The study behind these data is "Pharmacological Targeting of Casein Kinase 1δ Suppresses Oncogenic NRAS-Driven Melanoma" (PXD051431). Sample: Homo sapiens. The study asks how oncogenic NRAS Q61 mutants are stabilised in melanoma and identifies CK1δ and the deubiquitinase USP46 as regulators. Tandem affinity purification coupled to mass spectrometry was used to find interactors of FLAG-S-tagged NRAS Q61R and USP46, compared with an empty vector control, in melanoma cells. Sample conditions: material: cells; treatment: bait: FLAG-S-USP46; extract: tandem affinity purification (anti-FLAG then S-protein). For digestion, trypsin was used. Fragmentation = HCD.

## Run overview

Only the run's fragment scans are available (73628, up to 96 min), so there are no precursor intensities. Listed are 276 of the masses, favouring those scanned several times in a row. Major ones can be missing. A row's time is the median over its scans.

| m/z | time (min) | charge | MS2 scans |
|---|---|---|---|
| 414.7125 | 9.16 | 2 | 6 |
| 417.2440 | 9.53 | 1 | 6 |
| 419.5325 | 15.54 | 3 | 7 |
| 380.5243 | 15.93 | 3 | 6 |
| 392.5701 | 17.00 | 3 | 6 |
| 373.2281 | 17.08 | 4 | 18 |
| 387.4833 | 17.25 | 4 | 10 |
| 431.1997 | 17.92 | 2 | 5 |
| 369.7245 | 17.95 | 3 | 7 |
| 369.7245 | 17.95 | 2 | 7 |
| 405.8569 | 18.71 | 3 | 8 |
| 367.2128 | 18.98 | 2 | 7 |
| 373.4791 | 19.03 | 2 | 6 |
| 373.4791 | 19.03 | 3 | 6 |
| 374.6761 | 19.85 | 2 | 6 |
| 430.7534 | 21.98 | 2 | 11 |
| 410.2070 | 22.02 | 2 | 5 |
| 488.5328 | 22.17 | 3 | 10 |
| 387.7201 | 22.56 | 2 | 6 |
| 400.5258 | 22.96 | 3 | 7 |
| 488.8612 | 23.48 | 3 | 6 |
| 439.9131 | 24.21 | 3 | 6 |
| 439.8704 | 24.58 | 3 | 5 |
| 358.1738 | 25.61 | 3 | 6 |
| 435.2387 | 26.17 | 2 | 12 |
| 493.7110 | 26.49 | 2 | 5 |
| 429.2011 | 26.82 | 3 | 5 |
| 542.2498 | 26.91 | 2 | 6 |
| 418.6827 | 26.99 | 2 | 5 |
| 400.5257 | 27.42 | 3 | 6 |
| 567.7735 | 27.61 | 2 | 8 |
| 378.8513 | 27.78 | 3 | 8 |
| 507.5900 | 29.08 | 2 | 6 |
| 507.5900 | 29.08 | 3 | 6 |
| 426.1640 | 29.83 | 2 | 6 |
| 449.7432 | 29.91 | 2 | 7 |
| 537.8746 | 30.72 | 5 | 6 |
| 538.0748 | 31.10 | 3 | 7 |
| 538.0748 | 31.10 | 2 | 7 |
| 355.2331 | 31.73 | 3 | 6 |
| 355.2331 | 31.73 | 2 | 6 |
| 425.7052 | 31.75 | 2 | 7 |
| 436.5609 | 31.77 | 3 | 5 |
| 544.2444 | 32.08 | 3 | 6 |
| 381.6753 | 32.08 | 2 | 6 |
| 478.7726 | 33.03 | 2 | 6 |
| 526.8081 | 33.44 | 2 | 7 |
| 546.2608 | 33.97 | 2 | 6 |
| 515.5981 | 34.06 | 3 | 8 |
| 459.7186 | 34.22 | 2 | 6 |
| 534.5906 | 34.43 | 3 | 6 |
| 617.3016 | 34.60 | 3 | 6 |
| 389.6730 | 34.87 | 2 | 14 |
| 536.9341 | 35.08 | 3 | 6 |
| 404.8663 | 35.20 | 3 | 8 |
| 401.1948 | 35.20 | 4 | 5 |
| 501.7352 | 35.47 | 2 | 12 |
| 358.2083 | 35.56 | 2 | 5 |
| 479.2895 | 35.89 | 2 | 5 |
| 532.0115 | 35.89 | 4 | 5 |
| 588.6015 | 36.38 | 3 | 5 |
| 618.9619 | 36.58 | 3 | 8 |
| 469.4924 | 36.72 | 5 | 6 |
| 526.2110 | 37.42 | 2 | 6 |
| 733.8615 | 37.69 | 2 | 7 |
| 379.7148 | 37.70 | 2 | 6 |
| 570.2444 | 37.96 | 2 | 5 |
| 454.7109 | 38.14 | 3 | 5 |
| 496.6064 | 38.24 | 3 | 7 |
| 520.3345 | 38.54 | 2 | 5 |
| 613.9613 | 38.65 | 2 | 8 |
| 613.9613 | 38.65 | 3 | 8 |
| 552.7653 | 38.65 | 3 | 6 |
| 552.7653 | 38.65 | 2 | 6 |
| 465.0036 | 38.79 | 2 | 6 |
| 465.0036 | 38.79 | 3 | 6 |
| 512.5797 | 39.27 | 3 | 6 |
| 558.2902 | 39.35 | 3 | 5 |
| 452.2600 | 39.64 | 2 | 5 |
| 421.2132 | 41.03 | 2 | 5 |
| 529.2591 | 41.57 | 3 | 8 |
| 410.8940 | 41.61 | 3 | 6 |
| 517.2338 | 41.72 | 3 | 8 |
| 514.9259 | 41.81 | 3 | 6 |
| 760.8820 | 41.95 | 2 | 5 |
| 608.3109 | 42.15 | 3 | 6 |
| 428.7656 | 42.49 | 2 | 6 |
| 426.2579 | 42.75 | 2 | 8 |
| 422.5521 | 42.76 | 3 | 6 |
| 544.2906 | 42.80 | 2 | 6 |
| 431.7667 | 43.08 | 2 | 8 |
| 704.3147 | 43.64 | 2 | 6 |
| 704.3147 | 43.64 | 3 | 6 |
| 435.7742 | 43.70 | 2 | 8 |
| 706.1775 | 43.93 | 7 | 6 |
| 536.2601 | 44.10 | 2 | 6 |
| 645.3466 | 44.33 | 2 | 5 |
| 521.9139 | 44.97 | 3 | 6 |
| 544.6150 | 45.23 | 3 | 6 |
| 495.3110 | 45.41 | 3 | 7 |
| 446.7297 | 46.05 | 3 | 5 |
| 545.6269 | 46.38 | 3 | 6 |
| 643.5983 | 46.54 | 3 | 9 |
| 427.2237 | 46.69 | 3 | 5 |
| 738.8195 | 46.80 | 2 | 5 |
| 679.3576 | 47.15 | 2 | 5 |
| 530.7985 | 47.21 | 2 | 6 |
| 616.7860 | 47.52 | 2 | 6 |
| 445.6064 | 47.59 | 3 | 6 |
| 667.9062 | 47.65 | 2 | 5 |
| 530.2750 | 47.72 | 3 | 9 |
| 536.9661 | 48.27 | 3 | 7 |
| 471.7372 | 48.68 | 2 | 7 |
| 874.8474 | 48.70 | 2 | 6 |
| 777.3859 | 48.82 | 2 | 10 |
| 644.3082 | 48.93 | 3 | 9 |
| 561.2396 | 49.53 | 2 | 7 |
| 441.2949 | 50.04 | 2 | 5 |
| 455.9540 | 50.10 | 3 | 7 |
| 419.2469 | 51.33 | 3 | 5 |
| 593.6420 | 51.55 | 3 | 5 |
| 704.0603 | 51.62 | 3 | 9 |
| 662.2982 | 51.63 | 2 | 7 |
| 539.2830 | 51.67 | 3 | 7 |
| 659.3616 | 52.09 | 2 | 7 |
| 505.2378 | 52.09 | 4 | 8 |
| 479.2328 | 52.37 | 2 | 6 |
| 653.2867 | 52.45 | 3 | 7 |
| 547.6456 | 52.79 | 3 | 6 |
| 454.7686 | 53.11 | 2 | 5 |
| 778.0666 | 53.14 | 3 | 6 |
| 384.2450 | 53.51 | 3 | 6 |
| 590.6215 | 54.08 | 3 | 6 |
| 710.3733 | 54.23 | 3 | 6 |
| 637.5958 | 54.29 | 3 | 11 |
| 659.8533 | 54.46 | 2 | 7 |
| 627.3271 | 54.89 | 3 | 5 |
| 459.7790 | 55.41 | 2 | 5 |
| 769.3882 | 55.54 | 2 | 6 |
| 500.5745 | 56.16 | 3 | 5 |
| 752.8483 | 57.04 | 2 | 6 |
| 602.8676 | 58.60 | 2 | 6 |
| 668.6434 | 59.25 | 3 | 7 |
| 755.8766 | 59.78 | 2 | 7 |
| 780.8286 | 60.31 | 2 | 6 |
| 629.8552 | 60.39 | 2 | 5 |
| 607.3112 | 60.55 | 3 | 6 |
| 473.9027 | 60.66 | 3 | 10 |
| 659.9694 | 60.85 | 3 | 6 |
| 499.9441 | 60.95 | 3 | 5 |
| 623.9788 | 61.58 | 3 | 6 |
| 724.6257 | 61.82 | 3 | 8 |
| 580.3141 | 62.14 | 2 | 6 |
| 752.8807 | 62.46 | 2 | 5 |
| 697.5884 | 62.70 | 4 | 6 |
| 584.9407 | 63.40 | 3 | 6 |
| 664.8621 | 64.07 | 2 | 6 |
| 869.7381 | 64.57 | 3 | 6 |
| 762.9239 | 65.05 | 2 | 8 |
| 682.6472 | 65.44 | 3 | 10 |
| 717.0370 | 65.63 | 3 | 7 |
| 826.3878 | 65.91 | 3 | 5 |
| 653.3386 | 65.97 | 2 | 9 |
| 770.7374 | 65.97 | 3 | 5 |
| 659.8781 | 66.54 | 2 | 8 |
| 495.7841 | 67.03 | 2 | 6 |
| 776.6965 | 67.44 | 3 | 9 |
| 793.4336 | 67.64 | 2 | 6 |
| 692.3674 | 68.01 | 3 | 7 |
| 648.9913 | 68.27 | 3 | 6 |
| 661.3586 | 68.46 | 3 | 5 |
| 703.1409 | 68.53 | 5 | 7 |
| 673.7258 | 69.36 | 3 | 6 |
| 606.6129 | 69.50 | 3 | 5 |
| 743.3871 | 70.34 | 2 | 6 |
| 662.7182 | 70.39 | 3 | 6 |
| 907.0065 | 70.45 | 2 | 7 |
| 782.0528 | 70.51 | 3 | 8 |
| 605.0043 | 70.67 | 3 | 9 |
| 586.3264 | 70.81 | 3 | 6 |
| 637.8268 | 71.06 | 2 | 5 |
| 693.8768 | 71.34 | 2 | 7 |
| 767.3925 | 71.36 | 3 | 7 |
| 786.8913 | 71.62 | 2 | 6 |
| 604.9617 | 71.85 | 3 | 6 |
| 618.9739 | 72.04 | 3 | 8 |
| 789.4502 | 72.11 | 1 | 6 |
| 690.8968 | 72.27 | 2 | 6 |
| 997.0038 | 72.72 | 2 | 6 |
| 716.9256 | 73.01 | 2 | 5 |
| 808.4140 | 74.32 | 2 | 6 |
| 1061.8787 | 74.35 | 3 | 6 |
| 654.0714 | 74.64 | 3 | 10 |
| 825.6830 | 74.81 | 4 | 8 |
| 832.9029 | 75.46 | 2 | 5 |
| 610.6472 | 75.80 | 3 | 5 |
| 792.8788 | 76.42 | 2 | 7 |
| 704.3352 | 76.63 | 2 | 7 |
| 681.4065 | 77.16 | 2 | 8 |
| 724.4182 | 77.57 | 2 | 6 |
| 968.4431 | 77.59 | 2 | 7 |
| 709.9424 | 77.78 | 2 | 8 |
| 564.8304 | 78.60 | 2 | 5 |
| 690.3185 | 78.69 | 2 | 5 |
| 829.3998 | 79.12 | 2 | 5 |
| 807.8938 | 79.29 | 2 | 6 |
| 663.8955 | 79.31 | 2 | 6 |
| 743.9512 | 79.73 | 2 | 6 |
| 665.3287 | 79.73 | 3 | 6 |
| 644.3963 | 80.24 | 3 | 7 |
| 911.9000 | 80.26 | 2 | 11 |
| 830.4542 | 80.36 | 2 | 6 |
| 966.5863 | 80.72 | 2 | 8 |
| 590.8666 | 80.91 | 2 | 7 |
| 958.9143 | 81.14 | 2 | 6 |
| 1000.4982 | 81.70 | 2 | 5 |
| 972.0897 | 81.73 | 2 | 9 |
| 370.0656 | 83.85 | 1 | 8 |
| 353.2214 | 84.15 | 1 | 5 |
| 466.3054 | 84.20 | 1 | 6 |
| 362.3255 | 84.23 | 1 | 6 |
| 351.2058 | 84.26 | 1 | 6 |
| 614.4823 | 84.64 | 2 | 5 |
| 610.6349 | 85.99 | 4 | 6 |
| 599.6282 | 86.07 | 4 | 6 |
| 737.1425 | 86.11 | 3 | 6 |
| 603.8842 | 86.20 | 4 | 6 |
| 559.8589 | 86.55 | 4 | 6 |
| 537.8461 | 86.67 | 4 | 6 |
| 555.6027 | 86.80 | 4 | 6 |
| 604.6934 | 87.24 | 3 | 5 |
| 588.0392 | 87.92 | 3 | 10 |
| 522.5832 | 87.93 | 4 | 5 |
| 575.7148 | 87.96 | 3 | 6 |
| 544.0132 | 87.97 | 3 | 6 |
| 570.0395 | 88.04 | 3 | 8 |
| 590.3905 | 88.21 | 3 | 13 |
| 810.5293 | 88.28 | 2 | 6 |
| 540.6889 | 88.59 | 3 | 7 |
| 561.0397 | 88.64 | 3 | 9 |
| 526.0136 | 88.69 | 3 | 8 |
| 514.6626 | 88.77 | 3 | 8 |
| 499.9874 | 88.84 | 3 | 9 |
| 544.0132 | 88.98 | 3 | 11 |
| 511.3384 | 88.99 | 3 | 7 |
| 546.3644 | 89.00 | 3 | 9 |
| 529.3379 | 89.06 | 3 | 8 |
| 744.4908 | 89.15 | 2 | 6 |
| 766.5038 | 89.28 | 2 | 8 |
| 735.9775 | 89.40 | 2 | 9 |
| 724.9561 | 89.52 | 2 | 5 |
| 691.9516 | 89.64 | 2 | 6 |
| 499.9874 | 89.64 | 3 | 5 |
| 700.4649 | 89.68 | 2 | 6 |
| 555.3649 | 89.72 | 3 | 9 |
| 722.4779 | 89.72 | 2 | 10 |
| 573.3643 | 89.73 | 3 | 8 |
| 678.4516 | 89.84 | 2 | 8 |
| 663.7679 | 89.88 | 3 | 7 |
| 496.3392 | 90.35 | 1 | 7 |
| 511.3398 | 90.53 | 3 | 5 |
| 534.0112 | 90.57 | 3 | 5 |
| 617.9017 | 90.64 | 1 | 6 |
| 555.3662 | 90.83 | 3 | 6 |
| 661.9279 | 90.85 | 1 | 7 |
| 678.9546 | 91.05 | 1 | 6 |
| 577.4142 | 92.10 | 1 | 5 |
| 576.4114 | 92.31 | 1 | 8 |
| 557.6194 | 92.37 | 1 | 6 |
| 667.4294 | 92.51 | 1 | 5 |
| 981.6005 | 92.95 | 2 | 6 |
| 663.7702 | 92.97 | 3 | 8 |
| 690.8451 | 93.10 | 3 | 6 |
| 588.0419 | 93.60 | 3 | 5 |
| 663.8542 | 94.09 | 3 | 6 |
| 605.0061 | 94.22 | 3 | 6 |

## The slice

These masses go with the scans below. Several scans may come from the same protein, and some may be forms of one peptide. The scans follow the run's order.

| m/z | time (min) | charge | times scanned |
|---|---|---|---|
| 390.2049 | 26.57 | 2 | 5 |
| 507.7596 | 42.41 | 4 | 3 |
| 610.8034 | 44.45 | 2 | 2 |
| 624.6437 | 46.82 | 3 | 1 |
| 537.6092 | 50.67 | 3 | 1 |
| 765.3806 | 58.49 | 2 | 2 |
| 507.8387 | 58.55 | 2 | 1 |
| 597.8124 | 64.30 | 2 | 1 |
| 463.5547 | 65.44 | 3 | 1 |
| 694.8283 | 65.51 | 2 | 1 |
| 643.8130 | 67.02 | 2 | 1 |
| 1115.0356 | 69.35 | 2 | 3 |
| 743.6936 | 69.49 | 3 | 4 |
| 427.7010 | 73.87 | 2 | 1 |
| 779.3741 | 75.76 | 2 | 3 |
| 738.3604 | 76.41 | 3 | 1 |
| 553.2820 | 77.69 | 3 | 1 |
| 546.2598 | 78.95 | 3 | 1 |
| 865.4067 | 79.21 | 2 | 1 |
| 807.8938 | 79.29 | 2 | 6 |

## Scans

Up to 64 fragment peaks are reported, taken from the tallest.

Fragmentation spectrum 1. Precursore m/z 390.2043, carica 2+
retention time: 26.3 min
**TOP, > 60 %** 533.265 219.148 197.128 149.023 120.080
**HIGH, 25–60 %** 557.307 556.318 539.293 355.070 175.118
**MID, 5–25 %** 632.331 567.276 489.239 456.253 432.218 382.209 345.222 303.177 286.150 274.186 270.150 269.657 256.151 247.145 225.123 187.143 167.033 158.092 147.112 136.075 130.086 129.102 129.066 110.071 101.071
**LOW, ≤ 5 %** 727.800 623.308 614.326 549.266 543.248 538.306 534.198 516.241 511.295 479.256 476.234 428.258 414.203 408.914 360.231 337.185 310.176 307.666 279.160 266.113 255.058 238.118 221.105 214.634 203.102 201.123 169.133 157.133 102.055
Peptide: FVTEGAR
ID confidence: 99%
Protein: Aurora kinase A (AURKA, O14965)
Assigned peaks:
ion	m/z
y1	175.118
y3	303.177
y4	432.218
y5	533.265
y6	632.331
b2	247.145
y1-NH3	158.092
y3-NH3	286.150
y4-H2O	414.203
y6-H2O	614.326
y6-H2O^2+	307.666
b5-H2O	516.241
a2	219.148
imm(E)	102.055
imm(F)	120.080

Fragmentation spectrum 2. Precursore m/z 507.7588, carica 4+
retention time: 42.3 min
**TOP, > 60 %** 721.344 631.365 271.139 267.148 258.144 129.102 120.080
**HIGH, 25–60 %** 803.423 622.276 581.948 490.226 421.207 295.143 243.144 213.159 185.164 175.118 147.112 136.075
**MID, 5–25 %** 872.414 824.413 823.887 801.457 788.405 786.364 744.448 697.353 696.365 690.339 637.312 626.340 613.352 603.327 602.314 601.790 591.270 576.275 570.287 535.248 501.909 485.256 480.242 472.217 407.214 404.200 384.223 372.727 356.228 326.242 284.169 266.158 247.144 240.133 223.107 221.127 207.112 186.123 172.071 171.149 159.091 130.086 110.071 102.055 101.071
Peptide: VGKPPFEANTYQETYKR
ID confidence: 85%
Protein: Aurora kinase A (AURKA, O14965)
Assigned peaks:
ion	m/z
y1	175.118
y4^2+	284.169
y5	696.365
y6	824.413
y9^2+	601.790
y10^2+	637.312
y13^2+	823.887
y14^2+	872.414
y14^3+	581.948
y6-NH3^2+	404.200
a2	129.102
imm(Q)	101.071
imm(E)	102.055
imm(F)	120.080
imm(Y)	136.075

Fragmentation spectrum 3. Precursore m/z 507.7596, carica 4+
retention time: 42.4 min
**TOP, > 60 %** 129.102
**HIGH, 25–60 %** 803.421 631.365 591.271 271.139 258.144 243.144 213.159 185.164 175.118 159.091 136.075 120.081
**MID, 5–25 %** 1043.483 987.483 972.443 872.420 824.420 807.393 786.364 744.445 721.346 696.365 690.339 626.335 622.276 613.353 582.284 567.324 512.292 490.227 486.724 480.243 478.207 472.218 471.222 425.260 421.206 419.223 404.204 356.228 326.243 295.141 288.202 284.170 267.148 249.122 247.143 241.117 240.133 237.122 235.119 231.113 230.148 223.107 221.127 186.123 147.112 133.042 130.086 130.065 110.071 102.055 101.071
The same precursor as scan 2 and at about the same time. Recurring here: scan 2's y1, y4^2+, y5, y6 and y14^2+.
Peptide: VGKPPFEANTYQETYKR
ID confidence: 90%
Protein: Aurora kinase A (AURKA, O14965)
Assigned peaks:
ion	m/z
y1	175.118
y4	567.324
y4^2+	284.170
y5	696.365
y6	824.420
y7	987.483
y14^2+	872.420
y6-NH3	807.393
y6-NH3^2+	404.204
a2	129.102
int. PPFE	471.222
imm(Q)	101.071
imm(E)	102.055
imm(F)	120.081
imm(Y)	136.075

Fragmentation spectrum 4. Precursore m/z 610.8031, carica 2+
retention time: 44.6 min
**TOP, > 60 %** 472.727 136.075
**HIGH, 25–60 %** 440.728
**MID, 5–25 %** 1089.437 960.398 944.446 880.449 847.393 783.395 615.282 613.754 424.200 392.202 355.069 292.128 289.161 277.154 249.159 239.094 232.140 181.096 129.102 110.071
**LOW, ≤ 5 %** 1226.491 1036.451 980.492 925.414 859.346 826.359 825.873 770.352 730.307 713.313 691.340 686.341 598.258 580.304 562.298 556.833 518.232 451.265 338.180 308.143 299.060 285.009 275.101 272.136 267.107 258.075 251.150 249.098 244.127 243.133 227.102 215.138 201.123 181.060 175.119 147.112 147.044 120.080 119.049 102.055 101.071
Peptide: YLPPEM(+15.99)IEGR
ID confidence: 45%
Protein: Aurora kinase A (AURKA, O14965) (or a close relative), if the peptide is right
Assigned peaks:
ion	m/z
y1	175.119
y2	232.140
y7	847.393
y7^2+	424.200
y8	944.446
y8^2+	472.727
b2	277.154
y6-CH4SO	686.341
y7-CH4SO	783.395
y7-CH4SO^2+	392.202
y8-CH4SO	880.449
y8-CH4SO^2+	440.728
a2	249.159
int. IE-CO	215.138
int. PE	227.102
int. IE	243.133
int. PPEM(+15.99)IE	713.313
imm(E)	102.055
imm(Y)	136.075

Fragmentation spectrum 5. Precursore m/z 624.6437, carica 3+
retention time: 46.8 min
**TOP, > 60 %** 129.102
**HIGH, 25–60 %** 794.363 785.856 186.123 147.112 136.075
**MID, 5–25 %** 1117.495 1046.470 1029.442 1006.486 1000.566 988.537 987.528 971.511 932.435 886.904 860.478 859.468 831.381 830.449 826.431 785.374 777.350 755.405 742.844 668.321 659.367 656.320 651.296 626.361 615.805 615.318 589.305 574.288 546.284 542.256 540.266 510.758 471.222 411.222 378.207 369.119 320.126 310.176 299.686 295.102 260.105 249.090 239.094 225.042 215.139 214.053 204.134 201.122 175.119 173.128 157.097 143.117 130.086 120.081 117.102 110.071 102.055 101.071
Compared with scan 2, the neutral mass is about 156.10 Da lighter. Shifted by that mass, divided by the ion's charge: scan 2's y5 to 540.266 (y4 here), y6 to 668.321 (y5 here), y14^2+ to 794.363 (y13^2+ here).
Peptide: VGKPPFEANTYQETYK
ID confidence: 99%
Protein: Aurora kinase A (AURKA, O14965)
Assigned peaks:
ion	m/z
y1	147.112
y2	310.176
y3	411.222
y4	540.266
y5	668.321
y6	831.381
y7	932.435
y8	1046.470
y9	1117.495
y13^2+	794.363
b2	157.097
b6	626.361
b7	755.405
b7^2+	378.207
b8	826.431
y1-NH3	130.086
y5-NH3	651.296
y8-NH3	1029.442
y13-H2O^2+	785.374
y13-NH3^2+	785.856
a2	129.102
int. GK	186.123
int. PPFE	471.222
int. PPFEA	542.256
imm(Q)	101.071
imm(E)	102.055
imm(F)	120.081
imm(Y)	136.075

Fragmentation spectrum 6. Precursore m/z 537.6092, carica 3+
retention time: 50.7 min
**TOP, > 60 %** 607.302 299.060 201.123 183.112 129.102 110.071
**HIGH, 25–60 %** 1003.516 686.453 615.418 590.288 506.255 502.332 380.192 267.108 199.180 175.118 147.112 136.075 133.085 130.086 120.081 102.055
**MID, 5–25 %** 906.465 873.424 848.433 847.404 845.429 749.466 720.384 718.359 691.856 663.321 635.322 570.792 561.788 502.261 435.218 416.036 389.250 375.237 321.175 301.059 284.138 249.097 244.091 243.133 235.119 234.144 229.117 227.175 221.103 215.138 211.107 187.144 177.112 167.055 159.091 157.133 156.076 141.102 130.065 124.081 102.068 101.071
Peptide: EVLEHPWITANSSK
ID confidence: 99%
Protein: Aurora kinase A (AURKA, O14965)
Assigned peaks:
ion	m/z
y1	147.112
y2	234.144
y3	321.175
y4	435.218
y5	506.255
y6	607.302
y7	720.384
y8	906.465
y9	1003.516
y9^2+	502.261
y10^2+	570.792
y12^2+	691.856
b2	229.117
y1-H2O	129.102
y1-NH3	130.086
y10-H2O^2+	561.788
b2-H2O	211.107
b5-H2O	590.288
b7-H2O	873.424
a1	102.055
a2	201.123
int. LEH	380.192
imm(H)	110.071
imm(W)	159.091

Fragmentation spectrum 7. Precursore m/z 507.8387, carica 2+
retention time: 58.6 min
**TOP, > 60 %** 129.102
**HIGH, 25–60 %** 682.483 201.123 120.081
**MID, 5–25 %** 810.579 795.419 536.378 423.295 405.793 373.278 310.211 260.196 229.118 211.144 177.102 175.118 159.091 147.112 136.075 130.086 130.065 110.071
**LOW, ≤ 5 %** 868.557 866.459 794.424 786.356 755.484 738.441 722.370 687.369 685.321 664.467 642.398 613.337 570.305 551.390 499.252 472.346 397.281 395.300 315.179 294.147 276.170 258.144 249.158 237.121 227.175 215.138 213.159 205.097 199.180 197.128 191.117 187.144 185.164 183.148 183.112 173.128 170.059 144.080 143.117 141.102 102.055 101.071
Peptide: GFKPLVLLK
ID confidence: 99%
Protein: X-ray repair cross-complementing protein 6 (XRCC6, P12956)
Assigned peaks:
ion	m/z
y1	147.112
y2	260.196
y3	373.278
y4	472.346
y6	682.483
y7	810.579
y7^2+	405.793
b2	205.097
b6	642.398
b7	755.484
b8	868.557
y1-H2O	129.102
y1-NH3	130.086
y7-NH3^2+	397.281
b3-H2O	315.179
a2	177.102
int. PLV	310.211
int. PLVL	423.295
int. PLVLL	536.378
imm(F)	120.081

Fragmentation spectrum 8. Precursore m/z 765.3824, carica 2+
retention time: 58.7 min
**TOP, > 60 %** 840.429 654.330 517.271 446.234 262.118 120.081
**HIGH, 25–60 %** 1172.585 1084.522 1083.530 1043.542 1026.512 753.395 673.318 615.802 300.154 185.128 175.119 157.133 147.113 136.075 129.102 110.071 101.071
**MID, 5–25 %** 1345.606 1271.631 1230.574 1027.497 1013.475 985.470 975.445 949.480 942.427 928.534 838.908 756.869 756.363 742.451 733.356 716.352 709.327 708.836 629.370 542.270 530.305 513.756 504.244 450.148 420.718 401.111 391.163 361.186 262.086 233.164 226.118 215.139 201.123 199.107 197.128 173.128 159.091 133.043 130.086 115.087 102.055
Peptide: IADFGWSVHAPSSR
ID confidence: 99%
Protein: Aurora kinase A (AURKA, O14965)
Assigned peaks:
ion	m/z
y1	175.119
y4	446.234
y5	517.271
y6	654.330
y7	753.395
y8	840.429
y8^2+	420.718
y9	1026.512
y9^2+	513.756
y10	1083.530
y10^2+	542.270
y11^2+	615.802
y12^2+	673.318
y13^2+	708.836
b2	185.128
b3	300.154
b5	504.244
b9	1013.475
b10	1084.522
a2	157.133
p-H2O^2+	756.363
p-NH3^2+	756.869
int. ADFG	391.163
imm(H)	110.071
imm(F)	120.081
imm(W)	159.091

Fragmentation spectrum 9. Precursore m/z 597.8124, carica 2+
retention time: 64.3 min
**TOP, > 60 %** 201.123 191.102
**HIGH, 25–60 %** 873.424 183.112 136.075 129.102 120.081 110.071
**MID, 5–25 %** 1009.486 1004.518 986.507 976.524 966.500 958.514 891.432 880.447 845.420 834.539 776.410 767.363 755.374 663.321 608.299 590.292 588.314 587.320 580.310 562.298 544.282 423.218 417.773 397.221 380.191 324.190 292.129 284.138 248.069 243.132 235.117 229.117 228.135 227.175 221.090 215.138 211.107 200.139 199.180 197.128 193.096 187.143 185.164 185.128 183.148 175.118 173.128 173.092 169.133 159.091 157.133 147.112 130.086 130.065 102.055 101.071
Relative to scan 6, this peptide measures about 416.20 Da lighter. Recurring here: that scan's b2. Moved by the same mass: scan 6's y6 to 191.102 (y2 here), y9 to 587.320 (y5 here).
Peptide: EVLEHPWITA
ID confidence: 65%
Protein: Aurora kinase A (AURKA, O14965), if the peptide is right
Assigned peaks:
ion	m/z
y2	191.102
y5	587.320
y8	966.500
b2	229.117
b5	608.299
b7	891.432
b8	1004.518
y2-H2O	173.092
b2-H2O	211.107
b3-H2O	324.190
b5-H2O	590.292
b7-H2O	873.424
b8-H2O	986.507
b9-H2O^2+	544.282
a1	102.055
a2	201.123
a5	580.310
a8	976.524
int. IT-CO	187.143
int. IT-H2O	197.128
int. IT	215.138
int. HP	235.117
int. LE	243.132
int. PW	284.138
int. LEH	380.191
int. PWI	397.221
imm(H)	110.071
imm(W)	159.091

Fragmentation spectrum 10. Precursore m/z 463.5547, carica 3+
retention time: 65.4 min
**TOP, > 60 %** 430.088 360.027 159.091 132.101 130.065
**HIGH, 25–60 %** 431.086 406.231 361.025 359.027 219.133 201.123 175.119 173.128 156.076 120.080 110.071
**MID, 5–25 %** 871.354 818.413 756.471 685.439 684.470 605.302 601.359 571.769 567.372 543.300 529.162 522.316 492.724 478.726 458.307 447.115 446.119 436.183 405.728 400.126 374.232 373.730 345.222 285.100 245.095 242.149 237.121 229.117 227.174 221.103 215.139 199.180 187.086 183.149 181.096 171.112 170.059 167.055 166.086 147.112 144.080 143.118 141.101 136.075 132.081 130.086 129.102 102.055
Peptide: M(+15.99)HDEKVDLWSL
ID confidence: 98%
Protein: Aurora kinase A (AURKA, O14965)
Assigned peaks:
ion	m/z
y1	132.101
y2	219.133
b2	285.100
b3	400.126
b7	871.354
b7^2+	436.183
b8^2+	492.724
y2-H2O	201.123
b2-CH4SO	221.103
imm(E)	102.055
imm(H)	110.071
imm(W)	159.091

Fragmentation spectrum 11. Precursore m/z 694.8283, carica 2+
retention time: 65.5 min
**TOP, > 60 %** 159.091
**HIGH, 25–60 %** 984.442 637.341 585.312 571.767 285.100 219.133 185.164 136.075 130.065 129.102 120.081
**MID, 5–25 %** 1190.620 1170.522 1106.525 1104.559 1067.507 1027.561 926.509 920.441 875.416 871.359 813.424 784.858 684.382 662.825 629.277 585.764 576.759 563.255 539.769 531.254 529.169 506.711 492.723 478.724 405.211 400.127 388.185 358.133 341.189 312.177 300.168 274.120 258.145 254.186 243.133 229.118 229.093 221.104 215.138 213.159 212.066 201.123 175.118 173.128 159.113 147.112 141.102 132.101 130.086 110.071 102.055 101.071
Same neutral mass as scan 10, at another charge and at about the same time. Shared peaks include scan 10's b2, b3, b7, b8^2+, y1 and y2.
Peptide: M(+15.99)HDEKVDLWSL
ID confidence: 99%
Protein: Aurora kinase A (AURKA, O14965)
Assigned peaks:
ion	m/z
y1	132.101
y2	219.133
y3	405.211
y9	1104.559
b2	285.100
b3	400.127
b4	529.169
b7	871.359
b8	984.442
b8^2+	492.723
b9	1170.522
b9^2+	585.764
b10^2+	629.277
y2-H2O	201.123
b2-CH4SO	221.104
b8-CH4SO	920.441
b9-CH4SO	1106.525
b9-H2O^2+	576.759
p-CH4SO^2+	662.825
imm(E)	102.055
imm(H)	110.071
imm(W)	159.091

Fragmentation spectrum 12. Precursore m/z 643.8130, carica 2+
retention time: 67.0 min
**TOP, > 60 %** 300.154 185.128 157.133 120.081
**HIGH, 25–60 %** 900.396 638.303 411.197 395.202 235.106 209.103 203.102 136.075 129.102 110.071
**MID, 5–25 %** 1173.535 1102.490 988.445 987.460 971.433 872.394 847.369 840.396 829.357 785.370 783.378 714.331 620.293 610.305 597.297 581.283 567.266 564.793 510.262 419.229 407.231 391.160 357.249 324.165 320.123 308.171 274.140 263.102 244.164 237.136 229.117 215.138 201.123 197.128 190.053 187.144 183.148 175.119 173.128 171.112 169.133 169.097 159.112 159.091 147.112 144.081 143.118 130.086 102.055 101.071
Against scan 8, this peptide measures about 243.14 Da lighter. The peaks in common include scan 8's b2 and b3. Moved by the same mass: that scan's y4 to 203.102 (y2 here), y5 to 274.140 (y3 here), y6 to 411.197 (y4 here), y7 to 510.262 (y5 here), y8 to 597.297 (y6 here).
Peptide: IADFGWSVHAPS
ID confidence: 99%
Protein: Aurora kinase A (AURKA, O14965) (or a close relative)
Assigned peaks:
ion	m/z
y2	203.102
y3	274.140
y4	411.197
y5	510.262
y6	597.297
y7	783.378
y8	840.396
y9	987.460
y10	1102.490
y11	1173.535
b2	185.128
b3	300.154
a2	157.133
int. AP	169.097
int. HA	209.103
int. DF-CO	235.106
int. VH	237.136
int. DF	263.102
int. VHA	308.171
int. DFG	320.123
int. SVH	324.165
int. ADFG	391.160
int. SVHA	395.202
imm(H)	110.071
imm(F)	120.081
imm(W)	159.091

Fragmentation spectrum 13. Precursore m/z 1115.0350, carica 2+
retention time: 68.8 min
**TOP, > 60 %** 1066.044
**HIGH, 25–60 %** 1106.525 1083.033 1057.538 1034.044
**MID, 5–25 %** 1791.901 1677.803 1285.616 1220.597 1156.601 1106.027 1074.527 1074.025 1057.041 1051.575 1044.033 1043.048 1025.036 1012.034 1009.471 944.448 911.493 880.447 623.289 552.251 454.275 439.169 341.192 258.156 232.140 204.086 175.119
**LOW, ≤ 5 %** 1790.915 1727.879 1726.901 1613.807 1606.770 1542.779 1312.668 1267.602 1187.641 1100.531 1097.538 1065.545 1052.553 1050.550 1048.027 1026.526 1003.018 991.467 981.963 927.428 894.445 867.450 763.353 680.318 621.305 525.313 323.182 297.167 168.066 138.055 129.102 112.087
Peptide: RTTLC(+47.98)GTLDYLPPEM(+15.99)IEGR
ID confidence: 85%
Protein: Aurora kinase A (AURKA, O14965)
Assigned peaks:
ion	m/z
y1	175.119
y2	232.140
y5	621.305
y8	944.448
y9	1057.538
y10	1220.597
y14	1606.770
b2	258.156
b5	623.289
b8	894.445
b9	1009.471
b11	1285.616
y8-CH4SO	880.447
y8-NH3	927.428
y10-CH4SO	1156.601
y14-CH4SO	1542.779
b3-H2O	341.192
b4-H2O	454.275
b7-H2O	763.353
b9-H2O	991.467
b11-H2O	1267.602
p-CH4SO^2+	1083.033
p-H2O^2+	1106.027
p-NH3^2+	1106.525
imm(R-NH3)	112.087

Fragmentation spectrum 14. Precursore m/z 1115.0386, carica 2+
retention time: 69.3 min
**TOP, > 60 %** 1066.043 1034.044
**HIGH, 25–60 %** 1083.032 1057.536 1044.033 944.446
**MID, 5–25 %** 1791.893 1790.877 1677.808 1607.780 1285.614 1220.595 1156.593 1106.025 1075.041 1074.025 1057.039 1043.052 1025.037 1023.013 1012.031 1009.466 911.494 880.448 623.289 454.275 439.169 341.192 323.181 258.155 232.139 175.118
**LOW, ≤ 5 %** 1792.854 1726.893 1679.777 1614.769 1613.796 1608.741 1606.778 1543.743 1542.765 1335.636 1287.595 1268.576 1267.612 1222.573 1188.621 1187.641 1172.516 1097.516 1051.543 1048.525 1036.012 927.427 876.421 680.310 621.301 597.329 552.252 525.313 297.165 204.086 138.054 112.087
Same precursor as scan 13. Recurring here: that scan's b11, y1, y2, y5, y8, y9, y10 and y14.
Peptide: RTTLC(+47.98)GTLDYLPPEM(+15.99)IEGR
ID confidence: 90%
Protein: Aurora kinase A (AURKA, O14965)
Assigned peaks:
ion	m/z
y1	175.118
y2	232.139
y5	621.301
y8	944.446
y9	1057.536
y10	1220.595
y11	1335.636
y14	1606.778
b2	258.155
b5	623.289
b6	680.310
b9	1009.466
b10	1172.516
b11	1285.614
b14	1608.741
y8-CH4SO	880.448
y8-NH3	927.427
y10-CH4SO	1156.593
b3-H2O	341.192
b4-H2O	454.275
b8-H2O	876.421
b11-H2O	1267.612
b11-NH3	1268.576
p-CH4SO^2+	1083.032
p-H2O^2+	1106.025
imm(R-NH3)	112.087
y14 isotope	1607.780

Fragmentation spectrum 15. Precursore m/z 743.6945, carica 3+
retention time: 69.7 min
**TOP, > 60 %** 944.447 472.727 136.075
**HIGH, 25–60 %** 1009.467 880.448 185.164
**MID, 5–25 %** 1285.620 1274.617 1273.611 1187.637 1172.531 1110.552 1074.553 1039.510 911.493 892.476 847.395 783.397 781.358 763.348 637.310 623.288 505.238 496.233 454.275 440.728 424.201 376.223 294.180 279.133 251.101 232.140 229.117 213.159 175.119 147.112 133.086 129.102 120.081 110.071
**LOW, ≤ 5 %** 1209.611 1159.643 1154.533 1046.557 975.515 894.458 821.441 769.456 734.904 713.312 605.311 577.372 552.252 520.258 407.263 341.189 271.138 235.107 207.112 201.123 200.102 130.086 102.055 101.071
Peptide: RTTLC(+47.98)GTLDYLPPEM(+15.99)IEGR
ID confidence: 40%
Protein: Aurora kinase A (AURKA, O14965), if the peptide is right
Assigned peaks:
ion	m/z
y1	175.119
y2	232.140
y7	847.395
y7^2+	424.201
y8	944.447
y8^2+	472.727
b5	623.288
b7	781.358
b9	1009.467
b9^2+	505.238
b10	1172.531
b11	1285.620
y7-CH4SO	783.397
y8-CH4SO	880.448
y8-CH4SO^2+	440.728
y9-H2O	1039.510
y9-H2O^2+	520.258
b3-H2O	341.189
b4-H2O	454.275
b7-H2O	763.348
b9-H2O^2+	496.233
b10-H2O	1154.533
int. LD-CO	201.123
int. LD	229.117
imm(E)	102.055
imm(Y)	136.075

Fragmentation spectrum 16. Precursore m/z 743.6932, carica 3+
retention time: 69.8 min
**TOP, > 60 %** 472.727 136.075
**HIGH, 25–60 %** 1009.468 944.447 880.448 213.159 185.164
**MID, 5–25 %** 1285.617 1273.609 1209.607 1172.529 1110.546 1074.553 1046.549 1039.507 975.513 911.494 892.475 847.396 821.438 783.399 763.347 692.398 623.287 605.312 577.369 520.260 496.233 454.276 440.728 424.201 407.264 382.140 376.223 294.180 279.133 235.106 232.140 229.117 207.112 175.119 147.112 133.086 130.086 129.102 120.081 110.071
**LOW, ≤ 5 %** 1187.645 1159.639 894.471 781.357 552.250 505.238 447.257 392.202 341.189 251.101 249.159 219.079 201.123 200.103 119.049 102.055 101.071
Peptide: RTTLC(+47.98)GTLDYLPPEM(+15.99)IEGR
ID confidence: 35%
Protein: Aurora kinase A (AURKA, O14965), if the peptide is right
Assigned peaks:
ion	m/z
y1	175.119
y2	232.140
y7	847.396
y7^2+	424.201
y8	944.447
y8^2+	472.727
b5	623.287
b7	781.357
b9	1009.468
b9^2+	505.238
b10	1172.529
b11	1285.617
y7-CH4SO	783.399
y7-CH4SO^2+	392.202
y8-CH4SO	880.448
y8-CH4SO^2+	440.728
y9-H2O	1039.507
y9-H2O^2+	520.260
b3-H2O	341.189
b4-H2O	454.276
b7-H2O	763.347
b9-H2O^2+	496.233
int. LD-CO	201.123
int. LD	229.117
imm(E)	102.055
imm(Y)	136.075

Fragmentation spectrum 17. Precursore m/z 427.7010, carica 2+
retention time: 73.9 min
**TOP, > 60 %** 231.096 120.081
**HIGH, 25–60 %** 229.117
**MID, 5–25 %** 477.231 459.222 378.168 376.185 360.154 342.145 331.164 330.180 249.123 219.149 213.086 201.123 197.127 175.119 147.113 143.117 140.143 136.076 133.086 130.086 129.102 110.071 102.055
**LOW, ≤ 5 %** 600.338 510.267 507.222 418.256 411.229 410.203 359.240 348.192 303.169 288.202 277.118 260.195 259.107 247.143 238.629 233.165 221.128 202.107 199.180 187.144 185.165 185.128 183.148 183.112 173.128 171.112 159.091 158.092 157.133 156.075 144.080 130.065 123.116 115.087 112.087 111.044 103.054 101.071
Peptide: VEFTFPD
ID confidence: 85%
Protein: Aurora kinase A (AURKA, O14965)
Assigned peaks:
ion	m/z
y2	231.096
y3	378.168
b2	229.117
b3	376.185
b4	477.231
y2-H2O	213.086
y3-H2O	360.154
b4-H2O	459.222
a2	201.123
a3	348.192
int. FT-CO	221.128
int. FT	249.123
int. EF-H2O	259.107
int. EF	277.118
imm(E)	102.055
imm(F)	120.081

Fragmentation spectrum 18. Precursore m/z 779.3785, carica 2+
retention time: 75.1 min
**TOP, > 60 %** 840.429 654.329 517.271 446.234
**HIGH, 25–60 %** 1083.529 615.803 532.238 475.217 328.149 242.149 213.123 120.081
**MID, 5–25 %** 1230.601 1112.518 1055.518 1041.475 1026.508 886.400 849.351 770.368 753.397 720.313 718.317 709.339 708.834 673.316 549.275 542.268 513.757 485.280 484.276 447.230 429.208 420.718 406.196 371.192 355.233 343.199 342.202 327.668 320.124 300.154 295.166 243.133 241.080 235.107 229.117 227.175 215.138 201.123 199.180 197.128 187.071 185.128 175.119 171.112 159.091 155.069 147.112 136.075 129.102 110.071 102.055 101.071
Compared with scan 8, this peptide measures about 27.99 Da heavier. The peaks in common include that scan's y8^2+, y9, y9^2+, y10, y10^2+, y11^2+, y12^2+ and y13^2+. Shifted by that mass: that scan's b2 to 213.123, b3 to 328.149, b5 to 532.238, b9 to 1041.475, b10 to 1112.518.
Peptide: (+27.99)-IADFGWSVHAPSSR
ID confidence: 90%
Protein: Aurora kinase A (AURKA, O14965)
Assigned peaks:
ion	m/z
y1	175.119
y4	446.234
y5	517.271
y6	654.329
y7	753.397
y8	840.429
y8^2+	420.718
y9	1026.508
y9^2+	513.757
y10	1083.529
y10^2+	542.268
y11	1230.601
y11^2+	615.803
y12^2+	673.316
y13^2+	708.834
b2	213.123
b3	328.149
b4	475.217
b5	532.238
b6	718.317
b9	1041.475
b10	1112.518
y4-NH3	429.208
b8-H2O	886.400
a2	185.128
a3	300.154
p-H2O^2+	770.368
int. AD	187.071
int. DFG	320.124
imm(H)	110.071
imm(F)	120.081
imm(W)	159.091
y13^2+ isotope	709.339

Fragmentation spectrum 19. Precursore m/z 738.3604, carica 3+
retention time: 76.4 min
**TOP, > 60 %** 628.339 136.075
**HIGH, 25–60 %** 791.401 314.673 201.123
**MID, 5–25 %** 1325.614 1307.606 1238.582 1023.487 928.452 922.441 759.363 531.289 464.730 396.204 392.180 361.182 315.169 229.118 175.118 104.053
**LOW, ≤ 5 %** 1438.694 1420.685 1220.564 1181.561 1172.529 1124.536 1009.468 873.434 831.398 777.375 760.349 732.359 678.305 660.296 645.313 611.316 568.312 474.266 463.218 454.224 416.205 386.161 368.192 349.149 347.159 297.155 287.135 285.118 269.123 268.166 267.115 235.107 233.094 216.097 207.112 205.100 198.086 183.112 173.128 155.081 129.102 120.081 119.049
Peptide: RTTLC(+47.98)GTLDYLPPEMIEGR
ID confidence: 35%
Protein: Aurora kinase A (AURKA, O14965), if the peptide is right
Assigned peaks:
ion	m/z
y1	175.118
y3	361.182
y4	474.266
y7	831.398
y7^2+	416.205
y8	928.452
y8^2+	464.730
b9	1009.468
b10	1172.529
p-H2O^3+	732.359
int. LDY	392.180
imm(M)	104.053
imm(Y)	136.075

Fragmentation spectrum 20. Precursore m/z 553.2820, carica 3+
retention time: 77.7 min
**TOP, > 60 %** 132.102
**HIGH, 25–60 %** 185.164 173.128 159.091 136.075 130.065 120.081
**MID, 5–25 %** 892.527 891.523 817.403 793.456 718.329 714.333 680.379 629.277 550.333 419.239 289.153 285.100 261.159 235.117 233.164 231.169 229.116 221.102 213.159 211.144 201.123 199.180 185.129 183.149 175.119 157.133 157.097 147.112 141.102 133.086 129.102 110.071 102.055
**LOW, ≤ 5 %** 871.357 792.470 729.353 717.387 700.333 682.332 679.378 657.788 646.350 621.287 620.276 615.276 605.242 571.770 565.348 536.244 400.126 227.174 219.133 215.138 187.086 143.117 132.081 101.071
Relative to scan 10, this peptide measures about 269.18 Da heavier. Shared peaks include that scan's b2, b3, b7 and y1.
Peptide: M(+15.99)HDEKVDLWSLGVL
ID confidence: 60%
Protein: Aurora kinase A (AURKA, O14965), if the peptide is right
Assigned peaks:
ion	m/z
y1	132.102
y2	231.169
b2	285.100
b3	400.126
b7	871.357
b10^2+	629.277
b12^2+	714.333
y2-H2O	213.159
b2-CH4SO	221.102
b10-H2O^2+	620.276
imm(E)	102.055
imm(H)	110.071
imm(W)	159.091

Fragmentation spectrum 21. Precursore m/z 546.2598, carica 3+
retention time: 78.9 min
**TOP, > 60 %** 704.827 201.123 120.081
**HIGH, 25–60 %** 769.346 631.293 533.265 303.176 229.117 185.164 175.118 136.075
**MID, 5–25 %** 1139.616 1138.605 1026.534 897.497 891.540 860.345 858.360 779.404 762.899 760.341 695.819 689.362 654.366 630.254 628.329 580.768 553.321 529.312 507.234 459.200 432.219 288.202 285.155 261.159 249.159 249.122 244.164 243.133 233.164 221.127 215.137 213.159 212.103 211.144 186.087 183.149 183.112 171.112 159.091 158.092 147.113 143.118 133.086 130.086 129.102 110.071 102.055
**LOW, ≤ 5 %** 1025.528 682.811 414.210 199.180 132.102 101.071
Against scan 1, the neutral mass is about 857.36 Da heavier. Recurring here: scan 1's y1, y3, y4 and y5.
Peptide: VEFTFPDFVTEGAR with a sodium ion in place of a proton (+21.982 Da); the site is not settled
ID confidence: 90%
Protein: Aurora kinase A (AURKA, O14965)
Assigned peaks:
ion	m/z
y1	175.118
y3	303.176
y4	432.219
y5	533.265
y7	779.404
y9^2+	507.234
y10^2+	580.768
y11^2+	631.293
y12^2+	704.827
y13^2+	769.346
b2	229.117
b7	858.360
y1-NH3	158.092
y4-H2O	414.210
y12-H2O^2+	695.819
y13-H2O^2+	760.341
a2	201.123
int. FT-CO	221.127
int. FT	249.122
imm(E)	102.055
imm(F)	120.081

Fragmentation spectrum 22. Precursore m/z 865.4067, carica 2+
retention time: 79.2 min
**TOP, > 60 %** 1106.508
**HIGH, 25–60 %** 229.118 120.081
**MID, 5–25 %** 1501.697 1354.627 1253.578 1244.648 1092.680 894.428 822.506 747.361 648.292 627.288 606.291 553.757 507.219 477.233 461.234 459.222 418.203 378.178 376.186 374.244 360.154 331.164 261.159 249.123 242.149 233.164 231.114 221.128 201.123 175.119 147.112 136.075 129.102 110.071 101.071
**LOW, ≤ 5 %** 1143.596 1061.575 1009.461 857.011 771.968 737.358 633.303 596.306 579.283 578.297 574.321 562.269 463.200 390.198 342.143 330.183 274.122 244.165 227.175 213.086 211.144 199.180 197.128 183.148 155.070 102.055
Against scan 17, this peptide measures about 875.41 Da heavier. Recurring here: that scan's b2, b3 and b4. Moved by the same mass: that scan's y2 to 1106.508 (y10 here), y3 to 1253.578 (y11 here).
Peptide: VEFTFPDFVTEGARD
ID confidence: 99%
Protein: Aurora kinase A (AURKA, O14965)
Assigned peaks:
ion	m/z
y4	418.203
y6	648.292
y7	747.361
y8	894.428
y9	1009.461
y10	1106.508
y10^2+	553.757
y11	1253.578
y11^2+	627.288
y12	1354.627
y13	1501.697
b2	229.118
b3	376.186
b4	477.233
b4-H2O	459.222
b5-H2O	606.291
a2	201.123
int. PD	213.086
int. FT-CO	221.128
int. FT-H2O	231.114
int. FT	249.123
int. FPD	360.154
int. FPDF	507.219
imm(E)	102.055
imm(F)	120.081

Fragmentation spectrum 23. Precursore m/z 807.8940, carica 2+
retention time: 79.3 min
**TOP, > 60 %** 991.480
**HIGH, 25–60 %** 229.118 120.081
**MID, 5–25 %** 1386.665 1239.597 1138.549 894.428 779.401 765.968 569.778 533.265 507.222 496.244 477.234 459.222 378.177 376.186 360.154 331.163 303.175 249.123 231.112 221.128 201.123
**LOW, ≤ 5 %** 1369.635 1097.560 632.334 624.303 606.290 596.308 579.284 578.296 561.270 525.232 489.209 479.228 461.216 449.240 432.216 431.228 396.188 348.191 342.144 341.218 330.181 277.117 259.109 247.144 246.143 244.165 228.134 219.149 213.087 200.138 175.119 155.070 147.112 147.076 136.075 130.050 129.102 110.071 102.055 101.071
Relative to scan 21, this peptide measures about 21.98 Da lighter. The peaks in common include scan 21's b2, y1, y3, y4, y5 and y7. Shifted by that mass, divided by the ion's charge: that scan's y9^2+ to 496.244, y10^2+ to 569.778.
Peptide: VEFTFPDFVTEGAR
ID confidence: 99%
Protein: Aurora kinase A (AURKA, O14965)
Assigned peaks:
ion	m/z
y1	175.119
y3	303.175
y4	432.216
y5	533.265
y6	632.334
y7	779.401
y8	894.428
y9	991.480
y9^2+	496.244
y10	1138.549
y10^2+	569.778
y11	1239.597
y12	1386.665
b2	229.118
b3	376.186
b4	477.234
b5	624.303
b12	1369.635
y10-NH3^2+	561.270
b4-H2O	459.222
b5-H2O	606.290
a2	201.123
a3	348.191
a4	449.240
a5	596.308
int. PD	213.087
int. FV-CO	219.149
int. FT-CO	221.128
int. FT-H2O	231.112
int. FV	247.144
int. FT	249.123
int. EF-H2O	259.109
int. EF	277.117
int. FPD	360.154
int. FTF-H2O	378.177
int. FTF	396.188
int. FPDF	507.222
int. EFTF	525.232
imm(E)	102.055
imm(F)	120.081

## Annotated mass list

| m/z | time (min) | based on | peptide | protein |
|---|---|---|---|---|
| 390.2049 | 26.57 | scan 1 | FVTEGAR | AURKA |
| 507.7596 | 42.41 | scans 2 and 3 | VGKPPFEANTYQETYKR | AURKA |
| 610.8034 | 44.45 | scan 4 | YLPPEM(+15.99)IEGR (only a guess) | AURKA (or a close relative), if the peptide is right |
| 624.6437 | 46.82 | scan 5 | VGKPPFEANTYQETYK | AURKA |
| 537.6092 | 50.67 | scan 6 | EVLEHPWITANSSK | AURKA |
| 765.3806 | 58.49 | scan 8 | IADFGWSVHAPSSR | AURKA |
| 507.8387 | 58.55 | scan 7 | GFKPLVLLK | XRCC6 |
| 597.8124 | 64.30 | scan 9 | EVLEHPWITA (uncertain) | AURKA, if the peptide is right |
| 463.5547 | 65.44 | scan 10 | M(+15.99)HDEKVDLWSL | AURKA |
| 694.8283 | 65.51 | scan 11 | M(+15.99)HDEKVDLWSL | AURKA |
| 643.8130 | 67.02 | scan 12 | IADFGWSVHAPS | AURKA (or a close relative) |
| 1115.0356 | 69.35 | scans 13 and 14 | RTTLC(+47.98)GTLDYLPPEM(+15.99)IEGR | AURKA |
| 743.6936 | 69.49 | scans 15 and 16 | RTTLC(+47.98)GTLDYLPPEM(+15.99)IEGR (only a guess) | AURKA, if the peptide is right |
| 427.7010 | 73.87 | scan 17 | VEFTFPD | AURKA |
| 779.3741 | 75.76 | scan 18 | (+27.99)-IADFGWSVHAPSSR | AURKA |
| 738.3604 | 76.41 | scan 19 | RTTLC(+47.98)GTLDYLPPEMIEGR (only a guess) | AURKA, if the peptide is right |
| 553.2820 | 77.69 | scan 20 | M(+15.99)HDEKVDLWSLGVL (uncertain) | AURKA, if the peptide is right |
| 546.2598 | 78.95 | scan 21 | VEFTFPDFVTEGAR with a sodium ion in place of a proton (+21.982 Da); the site is not settled | AURKA |
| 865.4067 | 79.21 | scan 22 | VEFTFPDFVTEGARD | AURKA |
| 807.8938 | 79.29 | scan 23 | VEFTFPDFVTEGAR | AURKA |

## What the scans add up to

- Scans 1, 2, 3, 5, 6, 8, 10, 11, 12, 13, 14, 17, 18, 21, 22 and 23: 11 peptides of Aurora kinase A (AURKA, O14965). These scans cover residues 272-315, 324-340, 344-358 and 376-389 of its 403 residues. 1 of the peptides could also come from a close relative. Scans 4, 9, 15, 16, 19 and 20 may belong here too.